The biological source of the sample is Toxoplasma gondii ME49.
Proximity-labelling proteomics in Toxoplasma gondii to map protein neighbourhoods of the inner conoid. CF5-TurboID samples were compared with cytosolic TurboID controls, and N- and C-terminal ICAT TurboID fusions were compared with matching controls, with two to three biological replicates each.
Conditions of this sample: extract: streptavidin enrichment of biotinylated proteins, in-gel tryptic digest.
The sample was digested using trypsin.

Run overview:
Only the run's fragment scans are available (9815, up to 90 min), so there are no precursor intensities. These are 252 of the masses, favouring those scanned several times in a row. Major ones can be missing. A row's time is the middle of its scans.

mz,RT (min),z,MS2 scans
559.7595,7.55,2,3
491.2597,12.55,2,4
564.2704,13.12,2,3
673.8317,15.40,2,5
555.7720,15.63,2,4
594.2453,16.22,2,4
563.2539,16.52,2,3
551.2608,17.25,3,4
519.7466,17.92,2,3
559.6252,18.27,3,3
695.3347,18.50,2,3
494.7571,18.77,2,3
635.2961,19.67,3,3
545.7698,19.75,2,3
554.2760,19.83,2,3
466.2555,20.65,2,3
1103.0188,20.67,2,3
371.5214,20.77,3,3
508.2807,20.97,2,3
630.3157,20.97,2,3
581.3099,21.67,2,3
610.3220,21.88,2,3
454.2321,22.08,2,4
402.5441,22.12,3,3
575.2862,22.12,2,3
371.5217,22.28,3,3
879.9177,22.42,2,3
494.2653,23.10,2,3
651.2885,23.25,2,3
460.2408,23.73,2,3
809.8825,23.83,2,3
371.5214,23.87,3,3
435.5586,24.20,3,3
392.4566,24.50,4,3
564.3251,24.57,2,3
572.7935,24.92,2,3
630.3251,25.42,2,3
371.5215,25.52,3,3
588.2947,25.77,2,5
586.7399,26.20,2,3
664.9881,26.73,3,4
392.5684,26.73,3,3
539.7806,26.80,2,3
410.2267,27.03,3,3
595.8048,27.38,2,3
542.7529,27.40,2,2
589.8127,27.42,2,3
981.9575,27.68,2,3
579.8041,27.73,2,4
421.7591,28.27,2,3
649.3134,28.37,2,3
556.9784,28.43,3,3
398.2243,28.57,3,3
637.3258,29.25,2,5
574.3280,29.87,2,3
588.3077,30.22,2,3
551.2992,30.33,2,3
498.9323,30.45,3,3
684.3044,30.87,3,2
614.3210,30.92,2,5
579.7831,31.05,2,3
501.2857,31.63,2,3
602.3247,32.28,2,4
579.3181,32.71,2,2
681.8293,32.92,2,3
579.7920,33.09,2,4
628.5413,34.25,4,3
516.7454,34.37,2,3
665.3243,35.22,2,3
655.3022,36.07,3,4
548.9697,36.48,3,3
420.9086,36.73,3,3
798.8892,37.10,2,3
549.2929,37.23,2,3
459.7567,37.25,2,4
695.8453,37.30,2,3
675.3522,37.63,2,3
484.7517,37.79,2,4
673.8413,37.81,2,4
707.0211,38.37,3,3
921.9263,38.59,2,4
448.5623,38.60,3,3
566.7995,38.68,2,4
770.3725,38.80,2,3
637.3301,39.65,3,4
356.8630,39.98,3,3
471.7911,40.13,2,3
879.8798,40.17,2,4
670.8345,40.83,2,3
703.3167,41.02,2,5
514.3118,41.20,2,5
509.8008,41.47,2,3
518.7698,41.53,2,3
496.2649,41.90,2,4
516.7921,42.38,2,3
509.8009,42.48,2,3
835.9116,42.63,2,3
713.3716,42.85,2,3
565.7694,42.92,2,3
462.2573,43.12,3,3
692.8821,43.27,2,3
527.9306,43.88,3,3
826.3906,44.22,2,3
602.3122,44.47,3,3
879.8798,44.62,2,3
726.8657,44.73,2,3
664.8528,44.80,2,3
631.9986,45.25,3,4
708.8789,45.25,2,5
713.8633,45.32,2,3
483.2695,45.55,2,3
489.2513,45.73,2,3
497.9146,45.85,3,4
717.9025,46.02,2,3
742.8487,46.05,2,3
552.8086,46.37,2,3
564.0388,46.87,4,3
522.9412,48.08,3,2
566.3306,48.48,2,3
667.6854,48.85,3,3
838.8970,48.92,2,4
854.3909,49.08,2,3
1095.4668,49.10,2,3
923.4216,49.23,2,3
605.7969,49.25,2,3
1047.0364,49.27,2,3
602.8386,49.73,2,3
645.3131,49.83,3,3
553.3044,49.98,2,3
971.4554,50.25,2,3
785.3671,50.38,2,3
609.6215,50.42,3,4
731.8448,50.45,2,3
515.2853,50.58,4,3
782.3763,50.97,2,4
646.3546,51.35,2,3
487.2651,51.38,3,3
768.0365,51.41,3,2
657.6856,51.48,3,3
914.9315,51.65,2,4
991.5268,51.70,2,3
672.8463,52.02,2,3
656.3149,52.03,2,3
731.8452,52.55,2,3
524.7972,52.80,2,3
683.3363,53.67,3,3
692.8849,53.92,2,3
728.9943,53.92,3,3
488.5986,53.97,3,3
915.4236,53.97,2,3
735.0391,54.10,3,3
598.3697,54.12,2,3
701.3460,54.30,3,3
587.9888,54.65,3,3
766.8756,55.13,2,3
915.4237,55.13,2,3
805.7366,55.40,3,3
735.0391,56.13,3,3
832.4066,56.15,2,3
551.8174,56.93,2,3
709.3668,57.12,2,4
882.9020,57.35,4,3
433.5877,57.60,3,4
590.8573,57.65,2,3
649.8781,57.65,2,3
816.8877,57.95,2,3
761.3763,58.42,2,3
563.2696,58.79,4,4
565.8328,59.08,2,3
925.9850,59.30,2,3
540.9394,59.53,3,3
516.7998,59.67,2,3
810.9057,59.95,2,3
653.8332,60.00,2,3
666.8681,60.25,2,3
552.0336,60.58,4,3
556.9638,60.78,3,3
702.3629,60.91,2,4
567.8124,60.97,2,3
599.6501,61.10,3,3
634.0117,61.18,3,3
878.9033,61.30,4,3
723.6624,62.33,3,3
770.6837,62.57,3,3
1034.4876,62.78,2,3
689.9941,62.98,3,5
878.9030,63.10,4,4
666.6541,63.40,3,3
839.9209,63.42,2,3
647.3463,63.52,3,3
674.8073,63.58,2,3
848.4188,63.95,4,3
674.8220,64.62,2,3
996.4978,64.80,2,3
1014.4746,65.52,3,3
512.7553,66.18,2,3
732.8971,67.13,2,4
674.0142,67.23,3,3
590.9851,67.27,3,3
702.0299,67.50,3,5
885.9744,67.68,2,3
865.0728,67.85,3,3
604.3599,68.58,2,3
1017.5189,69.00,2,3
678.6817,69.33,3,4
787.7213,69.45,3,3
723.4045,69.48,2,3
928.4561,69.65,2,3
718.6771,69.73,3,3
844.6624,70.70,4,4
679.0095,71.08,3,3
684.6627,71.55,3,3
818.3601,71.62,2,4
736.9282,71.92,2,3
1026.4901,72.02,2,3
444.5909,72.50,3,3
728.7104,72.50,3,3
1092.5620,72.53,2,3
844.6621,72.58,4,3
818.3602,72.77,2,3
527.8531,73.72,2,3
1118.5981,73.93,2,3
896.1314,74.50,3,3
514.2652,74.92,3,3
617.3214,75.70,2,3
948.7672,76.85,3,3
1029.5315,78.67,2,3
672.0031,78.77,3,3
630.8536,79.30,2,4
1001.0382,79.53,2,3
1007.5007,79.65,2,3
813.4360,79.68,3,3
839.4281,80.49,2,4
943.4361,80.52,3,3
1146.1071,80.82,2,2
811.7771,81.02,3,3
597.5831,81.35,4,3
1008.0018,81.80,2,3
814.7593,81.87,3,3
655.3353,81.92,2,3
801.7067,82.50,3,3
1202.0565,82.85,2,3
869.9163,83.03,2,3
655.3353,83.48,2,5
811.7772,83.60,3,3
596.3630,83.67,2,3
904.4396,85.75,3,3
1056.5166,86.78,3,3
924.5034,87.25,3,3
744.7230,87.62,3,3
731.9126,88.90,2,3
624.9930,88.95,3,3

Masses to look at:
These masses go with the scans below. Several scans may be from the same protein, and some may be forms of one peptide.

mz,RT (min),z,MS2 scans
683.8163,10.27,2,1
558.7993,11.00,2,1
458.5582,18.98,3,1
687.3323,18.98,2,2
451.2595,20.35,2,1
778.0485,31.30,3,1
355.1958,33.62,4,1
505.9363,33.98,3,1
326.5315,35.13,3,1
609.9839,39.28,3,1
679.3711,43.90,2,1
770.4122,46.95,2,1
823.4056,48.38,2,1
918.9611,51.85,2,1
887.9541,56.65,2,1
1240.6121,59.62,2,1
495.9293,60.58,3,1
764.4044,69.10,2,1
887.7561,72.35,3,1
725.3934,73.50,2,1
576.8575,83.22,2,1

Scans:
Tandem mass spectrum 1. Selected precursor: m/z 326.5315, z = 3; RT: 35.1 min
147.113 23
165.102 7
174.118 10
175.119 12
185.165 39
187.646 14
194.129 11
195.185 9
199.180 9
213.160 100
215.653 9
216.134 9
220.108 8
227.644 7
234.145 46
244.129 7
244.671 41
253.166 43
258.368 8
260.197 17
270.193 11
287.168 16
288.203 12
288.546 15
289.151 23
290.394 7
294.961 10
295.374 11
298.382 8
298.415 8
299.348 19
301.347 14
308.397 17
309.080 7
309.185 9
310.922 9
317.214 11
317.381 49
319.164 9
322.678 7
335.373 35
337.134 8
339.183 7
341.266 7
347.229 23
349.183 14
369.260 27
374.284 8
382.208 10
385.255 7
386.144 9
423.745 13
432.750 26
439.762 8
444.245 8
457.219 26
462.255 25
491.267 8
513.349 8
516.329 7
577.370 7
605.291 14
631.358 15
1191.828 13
Explained peaks: 147.113 y1, 174.118 y3++, 216.134 y2-H2O, 234.145 y2, 253.166 b2-NH3, 270.193 b2, 341.266 a3, 347.229 y3, 369.260 b3, 423.745 y7-H2O++, 432.750 y7++, 444.245 y4-H2O, 462.255 y4, 516.329 b4, 631.358 b5
Top hit: LRVFDLSK (0.99)
Protein: DUF862 domain-containing protein (TGME49_243210, A0A125YI58)

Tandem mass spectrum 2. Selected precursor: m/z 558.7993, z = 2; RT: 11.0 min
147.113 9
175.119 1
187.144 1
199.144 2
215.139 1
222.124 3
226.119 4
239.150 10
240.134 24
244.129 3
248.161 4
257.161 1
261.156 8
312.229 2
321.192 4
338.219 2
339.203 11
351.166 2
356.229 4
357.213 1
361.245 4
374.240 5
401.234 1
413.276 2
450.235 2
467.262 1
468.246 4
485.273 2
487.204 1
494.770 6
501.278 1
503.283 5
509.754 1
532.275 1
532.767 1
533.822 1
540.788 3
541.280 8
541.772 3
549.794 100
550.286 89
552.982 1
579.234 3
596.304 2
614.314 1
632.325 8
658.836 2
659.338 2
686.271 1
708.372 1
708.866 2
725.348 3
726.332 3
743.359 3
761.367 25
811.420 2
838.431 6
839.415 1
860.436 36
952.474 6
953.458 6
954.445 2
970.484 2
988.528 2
Explained peaks: 147.113 y1, 239.150 b2-H2O, 240.134 b2-NH3, 244.129 y2-NH3, 257.161 b2, 261.156 y2, 338.219 b3-H2O, 339.203 b3-NH3, 356.229 b3, 357.213 y3-NH3, 374.240 y3, 467.262 b4-H2O, 468.246 b4-NH3, 485.273 b4, 487.204 int VEEE, 494.770 y8++, 503.283 y4, 549.794 precursor-H2O++, 550.286 precursor-NH3++, 596.304 b5-H2O, 614.314 b5, 632.325 y5, 725.348 b6-H2O, 726.332 b6-NH3, 743.359 b6, 761.367 y6, 838.431 b7-H2O, 839.415 b7-NH3, 860.436 y7, 952.474 b8-H2O, 953.458 b8-NH3, 970.484 b8, 988.528 y8
Top hit: QKVEEELNK (0.99)
Protein: 14-3-3 protein (TGME49_263090, A0A125YLJ4)

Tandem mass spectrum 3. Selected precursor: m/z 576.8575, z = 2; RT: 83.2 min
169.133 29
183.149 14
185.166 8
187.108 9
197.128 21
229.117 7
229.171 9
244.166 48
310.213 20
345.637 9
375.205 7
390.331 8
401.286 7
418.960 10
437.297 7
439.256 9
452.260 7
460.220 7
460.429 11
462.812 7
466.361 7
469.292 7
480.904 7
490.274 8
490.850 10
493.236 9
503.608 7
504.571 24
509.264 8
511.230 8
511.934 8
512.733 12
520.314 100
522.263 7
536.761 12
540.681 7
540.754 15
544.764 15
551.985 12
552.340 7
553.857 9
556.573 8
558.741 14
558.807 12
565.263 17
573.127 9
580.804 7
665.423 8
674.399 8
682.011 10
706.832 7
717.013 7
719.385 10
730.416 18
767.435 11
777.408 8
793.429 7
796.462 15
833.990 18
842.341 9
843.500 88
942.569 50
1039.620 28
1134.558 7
Explained peaks: 169.133 int PV-CO, 183.149 a2, 197.128 int PV, 244.166 y2, 310.213 b3, 375.205 y3, 439.256 int PVLE, 520.314 y9++, 552.340 b5, 665.423 b6, 730.416 y6, 843.500 y7, 942.569 y8, 1039.620 y9
Top hit: IPVLELLMPK (0.99)
Protein: Glycosyltransferase, putative (TGME49_315885, S8EQK9)

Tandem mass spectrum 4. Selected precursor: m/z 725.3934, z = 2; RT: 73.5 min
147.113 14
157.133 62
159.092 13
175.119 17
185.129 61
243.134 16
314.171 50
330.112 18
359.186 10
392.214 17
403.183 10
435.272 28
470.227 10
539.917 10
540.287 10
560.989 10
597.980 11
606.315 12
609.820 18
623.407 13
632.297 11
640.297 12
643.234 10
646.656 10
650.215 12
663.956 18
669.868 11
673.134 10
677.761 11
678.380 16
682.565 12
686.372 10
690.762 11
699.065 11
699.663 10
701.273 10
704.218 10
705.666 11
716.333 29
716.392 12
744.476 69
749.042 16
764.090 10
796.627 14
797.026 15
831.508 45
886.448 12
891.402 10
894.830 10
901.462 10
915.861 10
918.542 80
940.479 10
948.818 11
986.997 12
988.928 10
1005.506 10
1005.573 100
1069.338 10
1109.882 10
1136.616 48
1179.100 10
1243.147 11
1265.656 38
Explained peaks: 157.133 a2, 175.119 y1, 185.129 b2, 243.134 int LE, 314.171 b3, 435.272 y3, 716.392 precursor-H2O++, 744.476 y6, 831.508 y7, 918.542 y8, 1005.573 y9, 1136.616 y10, 1265.656 y11
Top hit: ALEMSSSPLVFLR (0.99)
Protein: Uncharacterized protein (TGME49_288040, S8G7X8)

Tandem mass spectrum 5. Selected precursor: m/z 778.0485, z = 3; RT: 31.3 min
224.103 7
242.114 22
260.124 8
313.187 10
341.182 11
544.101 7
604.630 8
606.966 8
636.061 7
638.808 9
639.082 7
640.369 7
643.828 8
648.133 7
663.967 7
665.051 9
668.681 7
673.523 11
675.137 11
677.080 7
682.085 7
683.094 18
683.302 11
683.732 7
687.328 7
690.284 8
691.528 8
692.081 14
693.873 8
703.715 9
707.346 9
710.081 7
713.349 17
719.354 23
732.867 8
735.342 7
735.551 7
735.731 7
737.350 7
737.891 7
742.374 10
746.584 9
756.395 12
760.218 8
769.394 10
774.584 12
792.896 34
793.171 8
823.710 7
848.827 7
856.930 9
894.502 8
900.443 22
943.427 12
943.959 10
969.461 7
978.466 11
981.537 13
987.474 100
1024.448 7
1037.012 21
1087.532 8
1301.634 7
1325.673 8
Explained peaks: 242.114 b3-H2O, 260.124 b3, 341.182 b4-H2O, 742.374 y14++, 792.896 y15++, 856.930 y16++, 894.502 y7, 900.443 y17++, 943.959 y18++, 978.466 y19-H2O++, 981.537 y8, 987.474 y19++, 1037.012 y20++, 1087.532 y21++, 1325.673 y12
Top hit: ASTVSSSQTGTAGSESISDKIYR (0.99)
Protein: Uncharacterized protein (TGME49_264040, S8F8E7)

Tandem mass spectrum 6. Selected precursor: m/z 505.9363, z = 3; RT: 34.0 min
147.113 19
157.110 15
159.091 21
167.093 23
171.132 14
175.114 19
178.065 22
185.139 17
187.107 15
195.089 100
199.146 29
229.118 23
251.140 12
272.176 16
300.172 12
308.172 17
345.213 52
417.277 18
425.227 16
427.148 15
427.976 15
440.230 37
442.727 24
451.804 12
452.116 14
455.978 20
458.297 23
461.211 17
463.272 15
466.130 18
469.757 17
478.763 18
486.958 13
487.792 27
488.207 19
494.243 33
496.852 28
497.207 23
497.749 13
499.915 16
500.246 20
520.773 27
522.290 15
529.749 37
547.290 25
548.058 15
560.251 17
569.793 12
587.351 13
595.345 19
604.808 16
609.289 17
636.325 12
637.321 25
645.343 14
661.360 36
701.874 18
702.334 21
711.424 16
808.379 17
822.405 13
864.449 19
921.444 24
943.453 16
Explained peaks: 147.113 y1, 167.093 a2, 195.089 b2, 308.172 b3, 345.213 y3, 458.297 y4, 529.749 b10++, 661.360 y12++, 921.444 b9
Top hit: GHLDVN[Deamidated]GNLHIPTK (0.40); else GHLDVNGN[Deamidated]LHIPTK (0.10)
These differ only in where the modification sits.
Protein: Sodium/hydrogen exchanger NHE2 (TGME49_299060, A0A125YQE3), if the peptide is right

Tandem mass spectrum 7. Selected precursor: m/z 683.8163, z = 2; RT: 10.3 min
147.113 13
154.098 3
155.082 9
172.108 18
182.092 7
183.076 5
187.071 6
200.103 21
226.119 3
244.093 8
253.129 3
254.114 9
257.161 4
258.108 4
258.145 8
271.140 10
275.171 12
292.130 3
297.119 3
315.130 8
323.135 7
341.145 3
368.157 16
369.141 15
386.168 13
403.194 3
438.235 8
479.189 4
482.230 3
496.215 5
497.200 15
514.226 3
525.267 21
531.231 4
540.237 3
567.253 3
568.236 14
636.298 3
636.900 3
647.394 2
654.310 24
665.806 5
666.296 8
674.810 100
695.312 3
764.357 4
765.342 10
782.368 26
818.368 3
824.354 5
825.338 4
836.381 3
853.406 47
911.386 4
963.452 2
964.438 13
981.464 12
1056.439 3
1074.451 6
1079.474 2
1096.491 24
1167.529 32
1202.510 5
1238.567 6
Explained peaks: 147.113 y1, 172.108 a2, 182.092 b2-H2O, 183.076 b2-NH3, 187.071 int AD, 200.103 b2, 244.093 int DQ, 253.129 b3-H2O, 254.114 b3-NH3, 257.161 y2-H2O, 258.108 int QE, 258.145 y2-NH3, 271.140 b3, 275.171 y2, 292.130 int YQ, 315.130 int ADQ, 368.157 b4-H2O, 369.141 b4-NH3, 386.168 b4, 438.235 y3, 482.230 y8-H2O++, 496.215 b5-H2O, 497.200 b5-NH3, 514.226 b5, 525.267 y4, 540.237 y9-NH3++, 567.253 b6-H2O, 568.236 b6-NH3, 636.298 y5-H2O, 654.310 y5, 674.810 precursor-H2O++, 695.312 b7-H2O, 764.357 y6-H2O, 765.342 y6-NH3, 782.368 y6, 824.354 b8-H2O, 825.338 b8-NH3, 836.381 y7-NH3, 853.406 y7, 911.386 b9-H2O, 963.452 y8-H2O, 964.438 y8-NH3, 981.464 y8, 1074.451 b10-H2O, 1079.474 y9-NH3, 1096.491 y9, 1167.529 y10, 1202.510 b11-H2O, 1238.567 y11
Top hit: QAADQAQESYQK (0.99)
Protein: 14-3-3 protein (TGME49_263090, A0A125YLJ4)

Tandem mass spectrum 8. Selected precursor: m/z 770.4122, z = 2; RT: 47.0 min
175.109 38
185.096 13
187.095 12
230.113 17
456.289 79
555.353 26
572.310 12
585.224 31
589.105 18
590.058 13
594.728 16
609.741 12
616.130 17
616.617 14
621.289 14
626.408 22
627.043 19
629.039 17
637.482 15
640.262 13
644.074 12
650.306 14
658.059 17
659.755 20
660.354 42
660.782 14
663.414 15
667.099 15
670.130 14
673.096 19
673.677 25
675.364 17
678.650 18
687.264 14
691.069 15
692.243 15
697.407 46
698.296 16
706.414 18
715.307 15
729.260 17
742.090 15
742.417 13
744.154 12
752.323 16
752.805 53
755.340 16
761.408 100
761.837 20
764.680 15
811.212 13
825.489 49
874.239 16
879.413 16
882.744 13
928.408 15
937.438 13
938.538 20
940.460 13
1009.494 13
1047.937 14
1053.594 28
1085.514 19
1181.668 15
Explained peaks: 230.113 b2, 456.289 y4, 555.353 y5, 585.224 b5-NH3, 626.408 y6, 698.296 b6-NH3, 761.408 precursor-H2O++, 825.489 y8, 1053.594 y10, 1181.668 y11
Top hit: QTEQDLQAAVPALR (0.99)
Protein: 3-ketoacyl-CoA reductase, putative (TGME49_271888, S8F1P4)

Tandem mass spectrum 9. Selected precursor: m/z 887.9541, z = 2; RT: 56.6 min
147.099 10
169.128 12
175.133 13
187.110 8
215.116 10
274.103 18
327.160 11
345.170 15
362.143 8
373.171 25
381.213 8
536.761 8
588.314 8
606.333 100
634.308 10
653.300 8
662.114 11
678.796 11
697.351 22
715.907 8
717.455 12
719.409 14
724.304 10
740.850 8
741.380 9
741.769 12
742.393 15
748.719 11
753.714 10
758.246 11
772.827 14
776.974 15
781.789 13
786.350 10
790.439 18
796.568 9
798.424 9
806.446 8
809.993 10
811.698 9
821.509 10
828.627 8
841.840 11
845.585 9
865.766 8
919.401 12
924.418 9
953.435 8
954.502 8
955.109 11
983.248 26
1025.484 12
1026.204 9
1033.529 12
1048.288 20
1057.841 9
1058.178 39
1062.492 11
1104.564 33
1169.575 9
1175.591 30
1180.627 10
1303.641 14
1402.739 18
Explained peaks: 274.103 b3, 373.171 b4, 381.213 y3, 588.314 y11++, 606.333 y5, 719.409 y6, 742.393 y14-H2O++, 790.439 y7, 1033.529 y9, 1104.564 y10, 1169.575 b12, 1175.591 y11, 1303.641 y12, 1402.739 y13
Top hit: GTDVVQAANEALPQFSK (0.99)
Protein: Sodium/hydrogen exchanger NHE2 (TGME49_299060, A0A125YQE3)

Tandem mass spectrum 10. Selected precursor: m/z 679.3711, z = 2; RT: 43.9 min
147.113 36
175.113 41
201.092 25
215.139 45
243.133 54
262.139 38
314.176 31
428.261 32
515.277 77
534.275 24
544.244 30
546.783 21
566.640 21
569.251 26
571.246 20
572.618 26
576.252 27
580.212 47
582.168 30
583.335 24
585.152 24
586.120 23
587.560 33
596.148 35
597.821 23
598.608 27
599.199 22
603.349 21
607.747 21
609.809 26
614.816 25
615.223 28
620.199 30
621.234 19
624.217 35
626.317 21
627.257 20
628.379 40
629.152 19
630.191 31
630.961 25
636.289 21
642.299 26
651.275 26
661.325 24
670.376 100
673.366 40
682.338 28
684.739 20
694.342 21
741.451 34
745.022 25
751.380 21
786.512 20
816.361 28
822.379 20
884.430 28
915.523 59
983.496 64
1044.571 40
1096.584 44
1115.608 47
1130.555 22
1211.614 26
Explained peaks: 215.139 a2, 243.133 b2, 314.176 b3, 428.261 y4, 628.379 y6, 741.451 y7, 915.523 y9, 1044.571 y10, 1115.608 y11
Top hit: LEAESSLLSPGVR (0.99)
Protein: DUF862 domain-containing protein (TGME49_243210, A0A125YI58)

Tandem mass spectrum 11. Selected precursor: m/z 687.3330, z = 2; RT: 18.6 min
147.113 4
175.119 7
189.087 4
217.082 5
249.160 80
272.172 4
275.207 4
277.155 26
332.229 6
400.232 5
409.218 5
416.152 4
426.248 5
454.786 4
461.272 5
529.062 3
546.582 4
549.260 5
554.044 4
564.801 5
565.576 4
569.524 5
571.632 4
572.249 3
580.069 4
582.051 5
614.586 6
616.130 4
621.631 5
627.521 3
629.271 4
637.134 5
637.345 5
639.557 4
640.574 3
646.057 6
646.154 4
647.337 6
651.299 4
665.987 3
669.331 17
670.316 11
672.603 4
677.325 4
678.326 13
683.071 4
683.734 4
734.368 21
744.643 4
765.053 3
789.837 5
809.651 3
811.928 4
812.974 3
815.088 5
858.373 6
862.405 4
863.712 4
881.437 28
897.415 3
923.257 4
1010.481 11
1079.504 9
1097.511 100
Explained peaks: 147.113 y1, 189.087 int SE-CO, 217.082 int SE, 249.160 a2, 275.207 y2, 277.155 b2, 332.229 y3, 461.272 y4, 549.260 y10++, 647.337 y6, 678.326 precursor-H2O++, 734.368 y7, 881.437 y8, 1010.481 y9, 1079.504 y10-H2O, 1097.511 y10
Top hit: YISEFSGEEGKK (0.99)
Protein: 14-3-3 protein (TGME49_263090, A0A125YLJ4)

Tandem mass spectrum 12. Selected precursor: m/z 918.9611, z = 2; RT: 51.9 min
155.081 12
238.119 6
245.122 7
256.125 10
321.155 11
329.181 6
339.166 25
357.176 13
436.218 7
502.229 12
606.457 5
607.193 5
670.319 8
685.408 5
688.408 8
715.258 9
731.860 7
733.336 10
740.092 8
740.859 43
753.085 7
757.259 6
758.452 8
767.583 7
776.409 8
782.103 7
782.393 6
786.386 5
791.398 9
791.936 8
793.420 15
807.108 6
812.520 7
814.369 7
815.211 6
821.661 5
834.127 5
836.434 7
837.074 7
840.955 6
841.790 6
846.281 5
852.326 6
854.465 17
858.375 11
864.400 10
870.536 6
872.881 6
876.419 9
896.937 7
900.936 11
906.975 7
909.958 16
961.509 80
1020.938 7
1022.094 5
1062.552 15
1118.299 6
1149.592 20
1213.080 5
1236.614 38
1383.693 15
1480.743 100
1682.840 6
Explained peaks: 155.081 b2, 238.119 b3-H2O, 245.122 y2-NH3, 256.125 b3, 329.181 a4, 339.166 b4-H2O, 357.176 b4, 436.218 b5-H2O, 670.319 b7-H2O, 731.860 y14-H2O++, 782.393 y15-H2O++, 791.398 y15++, 793.420 y7, 876.419 b9, 909.958 precursor-H2O++, 961.509 y9, 1062.552 y10, 1149.592 y11, 1236.614 y12, 1383.693 y13, 1480.743 y14, 1682.840 y16
Top hit: GPTTPFSSTPAPYSAISR (0.99)
Protein: Uncharacterized protein (TGME49_264040, S8F8E7)

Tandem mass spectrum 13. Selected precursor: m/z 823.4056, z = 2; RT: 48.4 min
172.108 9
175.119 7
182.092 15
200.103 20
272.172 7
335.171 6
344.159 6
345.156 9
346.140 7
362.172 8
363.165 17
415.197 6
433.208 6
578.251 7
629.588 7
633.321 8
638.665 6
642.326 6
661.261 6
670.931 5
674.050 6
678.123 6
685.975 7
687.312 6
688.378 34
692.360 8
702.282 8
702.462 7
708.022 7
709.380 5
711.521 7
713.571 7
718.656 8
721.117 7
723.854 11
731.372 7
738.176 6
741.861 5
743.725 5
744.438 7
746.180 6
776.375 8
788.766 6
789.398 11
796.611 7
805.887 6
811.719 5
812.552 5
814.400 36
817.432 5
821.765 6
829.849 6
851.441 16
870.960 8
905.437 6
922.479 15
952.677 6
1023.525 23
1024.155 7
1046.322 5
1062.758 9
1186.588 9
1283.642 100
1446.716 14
Explained peaks: 172.108 a2, 175.119 y1, 182.092 b2-H2O, 200.103 b2, 272.172 y2, 335.171 a3, 344.159 int PYT-H2O, 345.156 b3-H2O, 346.140 b3-NH3, 362.172 int PYT, 363.165 b3, 433.208 int PYTA, 633.321 y11-H2O++, 642.326 y11++, 688.378 y6, 723.854 y12++, 814.400 precursor-H2O++, 851.441 y7, 922.479 y8, 1023.525 y9, 1186.588 y10, 1283.642 y11, 1446.716 y12
Top hit: QAYPYTAYPYGVPR (0.99)
Protein: Inner membrane complex protein 22 (TGME49_316340, A0A125YHU0)

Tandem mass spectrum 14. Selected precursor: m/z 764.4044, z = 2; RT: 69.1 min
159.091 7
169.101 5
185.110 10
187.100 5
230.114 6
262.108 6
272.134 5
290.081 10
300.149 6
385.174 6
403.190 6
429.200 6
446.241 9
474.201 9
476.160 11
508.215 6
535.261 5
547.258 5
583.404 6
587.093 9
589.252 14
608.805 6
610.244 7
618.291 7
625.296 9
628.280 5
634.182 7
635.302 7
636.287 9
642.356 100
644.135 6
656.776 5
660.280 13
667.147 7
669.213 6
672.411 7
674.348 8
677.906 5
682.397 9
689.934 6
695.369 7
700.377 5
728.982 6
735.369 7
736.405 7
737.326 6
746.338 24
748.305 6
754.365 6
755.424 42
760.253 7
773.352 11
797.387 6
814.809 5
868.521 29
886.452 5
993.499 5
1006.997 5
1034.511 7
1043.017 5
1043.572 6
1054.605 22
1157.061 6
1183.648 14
Explained peaks: 159.091 Imm-W, 446.241 y4, 474.201 b4, 476.160 int C[Carbamidomethyl]EW, 642.356 y6, 660.280 b5, 868.521 y8, 886.452 b7, 1054.605 y9, 1183.648 y10
Top hit: AIC[Carbamidomethyl]EWLLPVSPSR (0.99)
Protein: Glycosyltransferase, putative (TGME49_315885, S8EQK9)

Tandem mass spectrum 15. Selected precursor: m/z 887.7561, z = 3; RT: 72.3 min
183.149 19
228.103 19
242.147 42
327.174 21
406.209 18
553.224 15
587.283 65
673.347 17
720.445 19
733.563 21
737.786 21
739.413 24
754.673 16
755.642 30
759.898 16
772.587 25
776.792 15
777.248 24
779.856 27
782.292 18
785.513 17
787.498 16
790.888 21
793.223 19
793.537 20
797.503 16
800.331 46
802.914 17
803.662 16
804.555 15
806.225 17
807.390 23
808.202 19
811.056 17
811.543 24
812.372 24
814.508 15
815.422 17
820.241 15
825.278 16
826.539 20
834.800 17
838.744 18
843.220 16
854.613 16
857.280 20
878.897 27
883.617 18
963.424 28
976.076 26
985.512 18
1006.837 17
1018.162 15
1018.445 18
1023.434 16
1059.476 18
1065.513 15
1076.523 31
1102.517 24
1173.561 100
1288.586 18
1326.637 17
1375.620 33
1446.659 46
Explained peaks: 242.147 b3, 587.283 y10++, 963.424 y8, 1059.476 y9-NH3, 1102.517 b12, 1173.561 y10, 1288.586 y11, 1375.620 y12, 1446.659 y13
Top hit: GAIIC[Carbamidomethyl]VGSGASEIASDPLYC[Carbamidomethyl]AYSATK (0.90)
Protein: 3-ketoacyl-CoA reductase, putative (TGME49_271888, S8F1P4)

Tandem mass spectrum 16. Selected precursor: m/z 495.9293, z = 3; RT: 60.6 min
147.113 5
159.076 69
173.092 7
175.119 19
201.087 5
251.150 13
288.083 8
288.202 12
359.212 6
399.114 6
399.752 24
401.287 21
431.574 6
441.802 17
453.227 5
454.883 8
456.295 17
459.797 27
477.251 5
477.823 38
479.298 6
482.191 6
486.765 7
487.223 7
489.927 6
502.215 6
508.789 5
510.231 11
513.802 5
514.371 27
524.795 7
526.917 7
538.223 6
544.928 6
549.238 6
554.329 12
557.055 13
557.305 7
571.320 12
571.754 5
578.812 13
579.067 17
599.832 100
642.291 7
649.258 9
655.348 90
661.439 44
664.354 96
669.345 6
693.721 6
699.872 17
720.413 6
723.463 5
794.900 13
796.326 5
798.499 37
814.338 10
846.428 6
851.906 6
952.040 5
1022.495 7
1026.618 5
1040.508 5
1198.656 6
Explained peaks: 159.076 b2, 173.092 int AE-CO, 175.119 y1, 201.087 int AE, 251.150 int LH, 288.083 int GDD, 288.202 y2, 399.752 y6++, 401.287 y3, 456.295 y7++, 489.927 precursor-H2O+++, 514.371 y4, 571.320 y9++, 599.832 y10++, 655.348 y11-H2O++, 661.439 y5, 664.354 y11++, 699.872 y12++, 798.499 y6, 1026.618 y8, 1198.656 y10
Top hit: SAEGDDLHFLLIR (0.99)
Protein: Uncharacterized protein (TGME49_240980, S8FAH0)

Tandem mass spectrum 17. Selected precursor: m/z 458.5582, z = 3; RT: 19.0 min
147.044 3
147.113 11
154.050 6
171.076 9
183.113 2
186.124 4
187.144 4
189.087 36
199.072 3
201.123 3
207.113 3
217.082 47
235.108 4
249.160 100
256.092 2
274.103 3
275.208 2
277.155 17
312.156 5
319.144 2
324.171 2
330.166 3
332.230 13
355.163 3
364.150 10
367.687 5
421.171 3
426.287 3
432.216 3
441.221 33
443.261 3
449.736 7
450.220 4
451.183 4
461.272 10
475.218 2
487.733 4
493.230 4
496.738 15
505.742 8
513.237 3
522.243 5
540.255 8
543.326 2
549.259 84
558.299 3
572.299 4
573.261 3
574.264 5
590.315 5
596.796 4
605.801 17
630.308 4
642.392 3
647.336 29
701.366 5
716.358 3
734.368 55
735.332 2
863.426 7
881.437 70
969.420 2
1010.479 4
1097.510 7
Same neutral mass as scan 11, at another charge and at about the same time. Shared peaks include scan 11's y3, y4, y6, y7, y8, y9, y10 and y10++.
Explained peaks: 147.113 y1, 183.113 int IS-H2O, 186.124 int GK, 189.087 int SE-CO, 199.072 int SE-H2O, 201.123 int IS, 207.113 int FS-CO, 217.082 int SE, 235.108 int FS, 249.160 a2, 256.092 int SGE-H2O, 274.103 int SGE, 275.208 y2, 277.155 b2, 312.156 int ISE-H2O, 324.171 y6++, 330.166 int ISE, 332.230 y3, 364.150 int SEF, 367.687 y7++, 421.171 int EFSG, 432.216 y8-H2O++, 441.221 y8++, 443.261 y4-H2O, 451.183 int SEFS, 461.272 y4, 475.218 b4-H2O, 493.230 b4, 496.738 y9-H2O++, 505.742 y9++, 540.255 y10-H2O++, 549.259 y10++, 572.299 y5-H2O, 590.315 y5, 596.796 y11-H2O++, 605.801 y11++, 630.308 y6-NH3, 647.336 y6, 716.358 y7-H2O, 734.368 y7, 863.426 y8-H2O, 881.437 y8, 1010.479 y9, 1097.510 y10
Top hit: YISEFSGEEGKK (0.99)
Protein: 14-3-3 protein (TGME49_263090, A0A125YLJ4)

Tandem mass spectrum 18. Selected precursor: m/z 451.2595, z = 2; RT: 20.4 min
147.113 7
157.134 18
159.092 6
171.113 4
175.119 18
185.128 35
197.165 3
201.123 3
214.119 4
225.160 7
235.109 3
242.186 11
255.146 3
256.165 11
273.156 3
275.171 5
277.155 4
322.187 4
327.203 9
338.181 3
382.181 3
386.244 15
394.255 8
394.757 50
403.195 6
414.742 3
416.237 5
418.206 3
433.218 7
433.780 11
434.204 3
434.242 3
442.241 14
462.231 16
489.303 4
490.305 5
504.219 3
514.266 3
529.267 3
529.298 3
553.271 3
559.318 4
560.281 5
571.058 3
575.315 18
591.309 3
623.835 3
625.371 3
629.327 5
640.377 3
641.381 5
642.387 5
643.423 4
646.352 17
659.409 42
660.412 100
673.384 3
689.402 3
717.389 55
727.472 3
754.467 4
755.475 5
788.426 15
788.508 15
Explained peaks: 157.134 a2, 175.119 y1, 185.128 b2, 214.119 int AAA, 256.165 b3, 327.203 b4, 462.231 y4, 575.315 y5, 629.327 y6-NH3, 646.352 y6, 717.389 y7, 788.426 y8
Top hit: LAAALSAER (0.99)
Protein: Glycosyltransferase, putative (TGME49_315885, S8EQK9)

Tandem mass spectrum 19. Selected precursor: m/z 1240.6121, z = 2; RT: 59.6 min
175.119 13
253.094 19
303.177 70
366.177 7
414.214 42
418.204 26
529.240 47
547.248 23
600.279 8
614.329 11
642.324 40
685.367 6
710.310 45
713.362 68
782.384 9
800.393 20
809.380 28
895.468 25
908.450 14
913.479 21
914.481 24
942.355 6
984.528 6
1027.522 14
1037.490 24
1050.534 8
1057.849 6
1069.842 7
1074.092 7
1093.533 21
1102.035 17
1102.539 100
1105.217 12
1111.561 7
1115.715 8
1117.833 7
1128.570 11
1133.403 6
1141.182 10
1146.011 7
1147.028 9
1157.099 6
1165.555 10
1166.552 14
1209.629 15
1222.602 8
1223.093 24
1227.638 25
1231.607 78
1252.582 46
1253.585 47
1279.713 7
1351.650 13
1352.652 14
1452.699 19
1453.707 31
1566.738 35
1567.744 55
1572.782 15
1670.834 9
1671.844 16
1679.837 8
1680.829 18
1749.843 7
Explained peaks: 175.119 y1, 253.094 int HD, 303.177 y2, 366.177 int IHD, 414.214 b3, 418.204 y3, 529.240 b4, 547.248 y4, 614.329 b11++, 642.324 b5, 685.367 a6, 710.310 y5, 713.362 b6, 782.384 b7-H2O, 800.393 b7, 809.380 y6, 895.468 b8-H2O, 908.450 y7, 913.479 b8, 914.481 b8 13C, 1027.522 b9, 1037.490 y8, 1102.035 y19++, 1102.539 y19++ 13C, 1128.570 b10, 1165.555 y9, 1166.552 y9 13C, 1209.629 b11-H2O, 1227.638 b11, 1231.607 precursor-NH3++, 1252.582 y10, 1253.585 y10 13C, 1351.650 y11, 1352.652 y11 13C, 1452.699 y12, 1453.707 y12 13C, 1566.738 y13, 1567.744 y13 13C, 1670.834 b15, 1671.844 b15 13C, 1679.837 y14, 1680.829 y14 13C, 1749.843 y15-NH3
Top hit: YIHDLASLNTVSQEVVYEDQR with an M+1 precursor (0.90)
Protein: Acetyl-CoA carboxylase ACC1 (TGRH88_000360, A0A7J6KFZ0)

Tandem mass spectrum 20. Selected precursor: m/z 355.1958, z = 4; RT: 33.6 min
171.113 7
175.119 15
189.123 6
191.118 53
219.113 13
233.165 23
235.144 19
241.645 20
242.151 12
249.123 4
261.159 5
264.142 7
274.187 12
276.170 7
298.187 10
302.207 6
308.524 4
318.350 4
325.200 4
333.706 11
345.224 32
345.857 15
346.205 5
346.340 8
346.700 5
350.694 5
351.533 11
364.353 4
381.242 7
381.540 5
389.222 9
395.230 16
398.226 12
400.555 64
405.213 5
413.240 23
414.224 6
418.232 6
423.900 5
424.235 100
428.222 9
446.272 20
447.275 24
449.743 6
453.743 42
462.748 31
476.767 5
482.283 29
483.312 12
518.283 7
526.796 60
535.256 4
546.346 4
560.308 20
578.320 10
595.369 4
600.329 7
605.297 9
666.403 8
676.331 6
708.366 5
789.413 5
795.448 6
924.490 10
Explained peaks: 171.113 int AV, 175.119 y1, 191.118 a2, 219.113 b2, 241.645 y4++, 274.187 y2, 276.170 int FK, 298.187 y5++, 333.706 y6++, 345.224 y3, 350.694 precursor-H2O++++, 351.533 y9+++, 389.222 y7-H2O++, 398.226 y7++, 400.555 y10+++, 405.213 int FKE, 424.235 y11+++, 453.743 y8-H2O++, 462.748 y8++, 482.283 y4, 518.283 y9-NH3++, 526.796 y9++, 595.369 y5, 600.329 y10++, 666.403 y6, 795.448 y7, 924.490 y8
Top hit: FAFKEEALHAVR (0.99)
Protein: RNA recognition motif-containing protein (TGME49_321500, S8FBK6)

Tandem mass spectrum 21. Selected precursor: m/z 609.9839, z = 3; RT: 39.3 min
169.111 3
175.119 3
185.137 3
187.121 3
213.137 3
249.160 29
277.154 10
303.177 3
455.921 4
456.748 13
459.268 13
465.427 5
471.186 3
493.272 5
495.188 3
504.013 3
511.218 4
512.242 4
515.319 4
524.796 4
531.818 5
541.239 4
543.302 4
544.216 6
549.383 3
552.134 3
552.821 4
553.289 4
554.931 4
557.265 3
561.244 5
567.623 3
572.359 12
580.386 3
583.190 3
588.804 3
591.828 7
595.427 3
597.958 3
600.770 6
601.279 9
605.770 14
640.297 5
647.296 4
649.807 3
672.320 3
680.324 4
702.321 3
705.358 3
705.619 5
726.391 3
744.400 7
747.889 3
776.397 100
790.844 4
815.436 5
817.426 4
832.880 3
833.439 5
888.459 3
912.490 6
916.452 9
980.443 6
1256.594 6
Explained peaks: -
Top hit: unidentified

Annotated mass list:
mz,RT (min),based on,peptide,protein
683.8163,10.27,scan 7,QAADQAQESYQK,14-3-3 protein (A0A125YLJ4)
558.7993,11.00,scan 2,QKVEEELNK,14-3-3 protein (A0A125YLJ4)
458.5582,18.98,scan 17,YISEFSGEEGKK,14-3-3 protein (A0A125YLJ4)
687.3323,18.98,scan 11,YISEFSGEEGKK,14-3-3 protein (A0A125YLJ4)
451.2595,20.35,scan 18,LAAALSAER,"Glycosyltransferase, putative (S8EQK9)"
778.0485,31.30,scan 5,ASTVSSSQTGTAGSESISDKIYR,Uncharacterized protein (S8F8E7)
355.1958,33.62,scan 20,FAFKEEALHAVR,RNA recognition motif-containing protein (S8FBK6)
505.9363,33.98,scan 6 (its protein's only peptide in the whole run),GHLDVN[Deamidated]GNLHIPTK (only a guess),"Sodium/hydrogen exchanger NHE2 (A0A125YQE3), if the peptide is right (rests on one peptide)"
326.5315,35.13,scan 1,LRVFDLSK,DUF862 domain-containing protein (A0A125YI58)
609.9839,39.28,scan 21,unlabelled,-
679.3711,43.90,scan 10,LEAESSLLSPGVR,DUF862 domain-containing protein (A0A125YI58)
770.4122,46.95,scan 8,QTEQDLQAAVPALR,"3-ketoacyl-CoA reductase, putative (S8F1P4)"
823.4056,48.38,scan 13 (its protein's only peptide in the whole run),QAYPYTAYPYGVPR,Inner membrane complex protein 22 (A0A125YHU0) (rests on one peptide)
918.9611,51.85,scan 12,GPTTPFSSTPAPYSAISR,Uncharacterized protein (S8F8E7)
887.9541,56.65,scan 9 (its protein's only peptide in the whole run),GTDVVQAANEALPQFSK,Sodium/hydrogen exchanger NHE2 (A0A125YQE3) (rests on one peptide)
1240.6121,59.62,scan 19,YIHDLASLNTVSQEVVYEDQR with an M+1 precursor,Acetyl-CoA carboxylase ACC1 (A0A7J6KFZ0)
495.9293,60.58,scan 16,SAEGDDLHFLLIR,Uncharacterized protein (S8FAH0)
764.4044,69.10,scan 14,AIC[Carbamidomethyl]EWLLPVSPSR,"Glycosyltransferase, putative (S8EQK9)"
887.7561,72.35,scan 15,GAIIC[Carbamidomethyl]VGSGASEIASDPLYC[Carbamidomethyl]AYSATK,"3-ketoacyl-CoA reductase, putative (S8F1P4)"
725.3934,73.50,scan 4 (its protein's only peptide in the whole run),ALEMSSSPLVFLR,Uncharacterized protein (S8G7X8) (rests on one peptide)
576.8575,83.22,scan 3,IPVLELLMPK,"Glycosyltransferase, putative (S8EQK9)"

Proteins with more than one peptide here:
- Scans 1 and 10: 2 peptides of DUF862 domain-containing protein (TGME49_243210, A0A125YI58). These scans cover residues 34-41 and 327-339 of its 1092 residues.
- Scans 2, 7, 11 and 17: 3 peptides of 14-3-3 protein (TGME49_263090, A0A125YLJ4). These scans cover residues 156-164 and 200-223 of its 323 residues.
- Scans 3, 14 and 18: 3 peptides of Glycosyltransferase, putative (TGME49_315885, S8EQK9). These scans cover residues 561-570, 698-710 and 747-755 of its 1510 residues.
- Scans 5 and 12: 2 peptides of Uncharacterized protein (TGME49_264040, S8F8E7). These scans cover residues 32-72 of its 220 residues.
- Scans 8 and 15: 2 peptides of 3-ketoacyl-CoA reductase, putative (TGME49_271888, S8F1P4). These scans cover residues 103-116 and 199-224 of its 342 residues.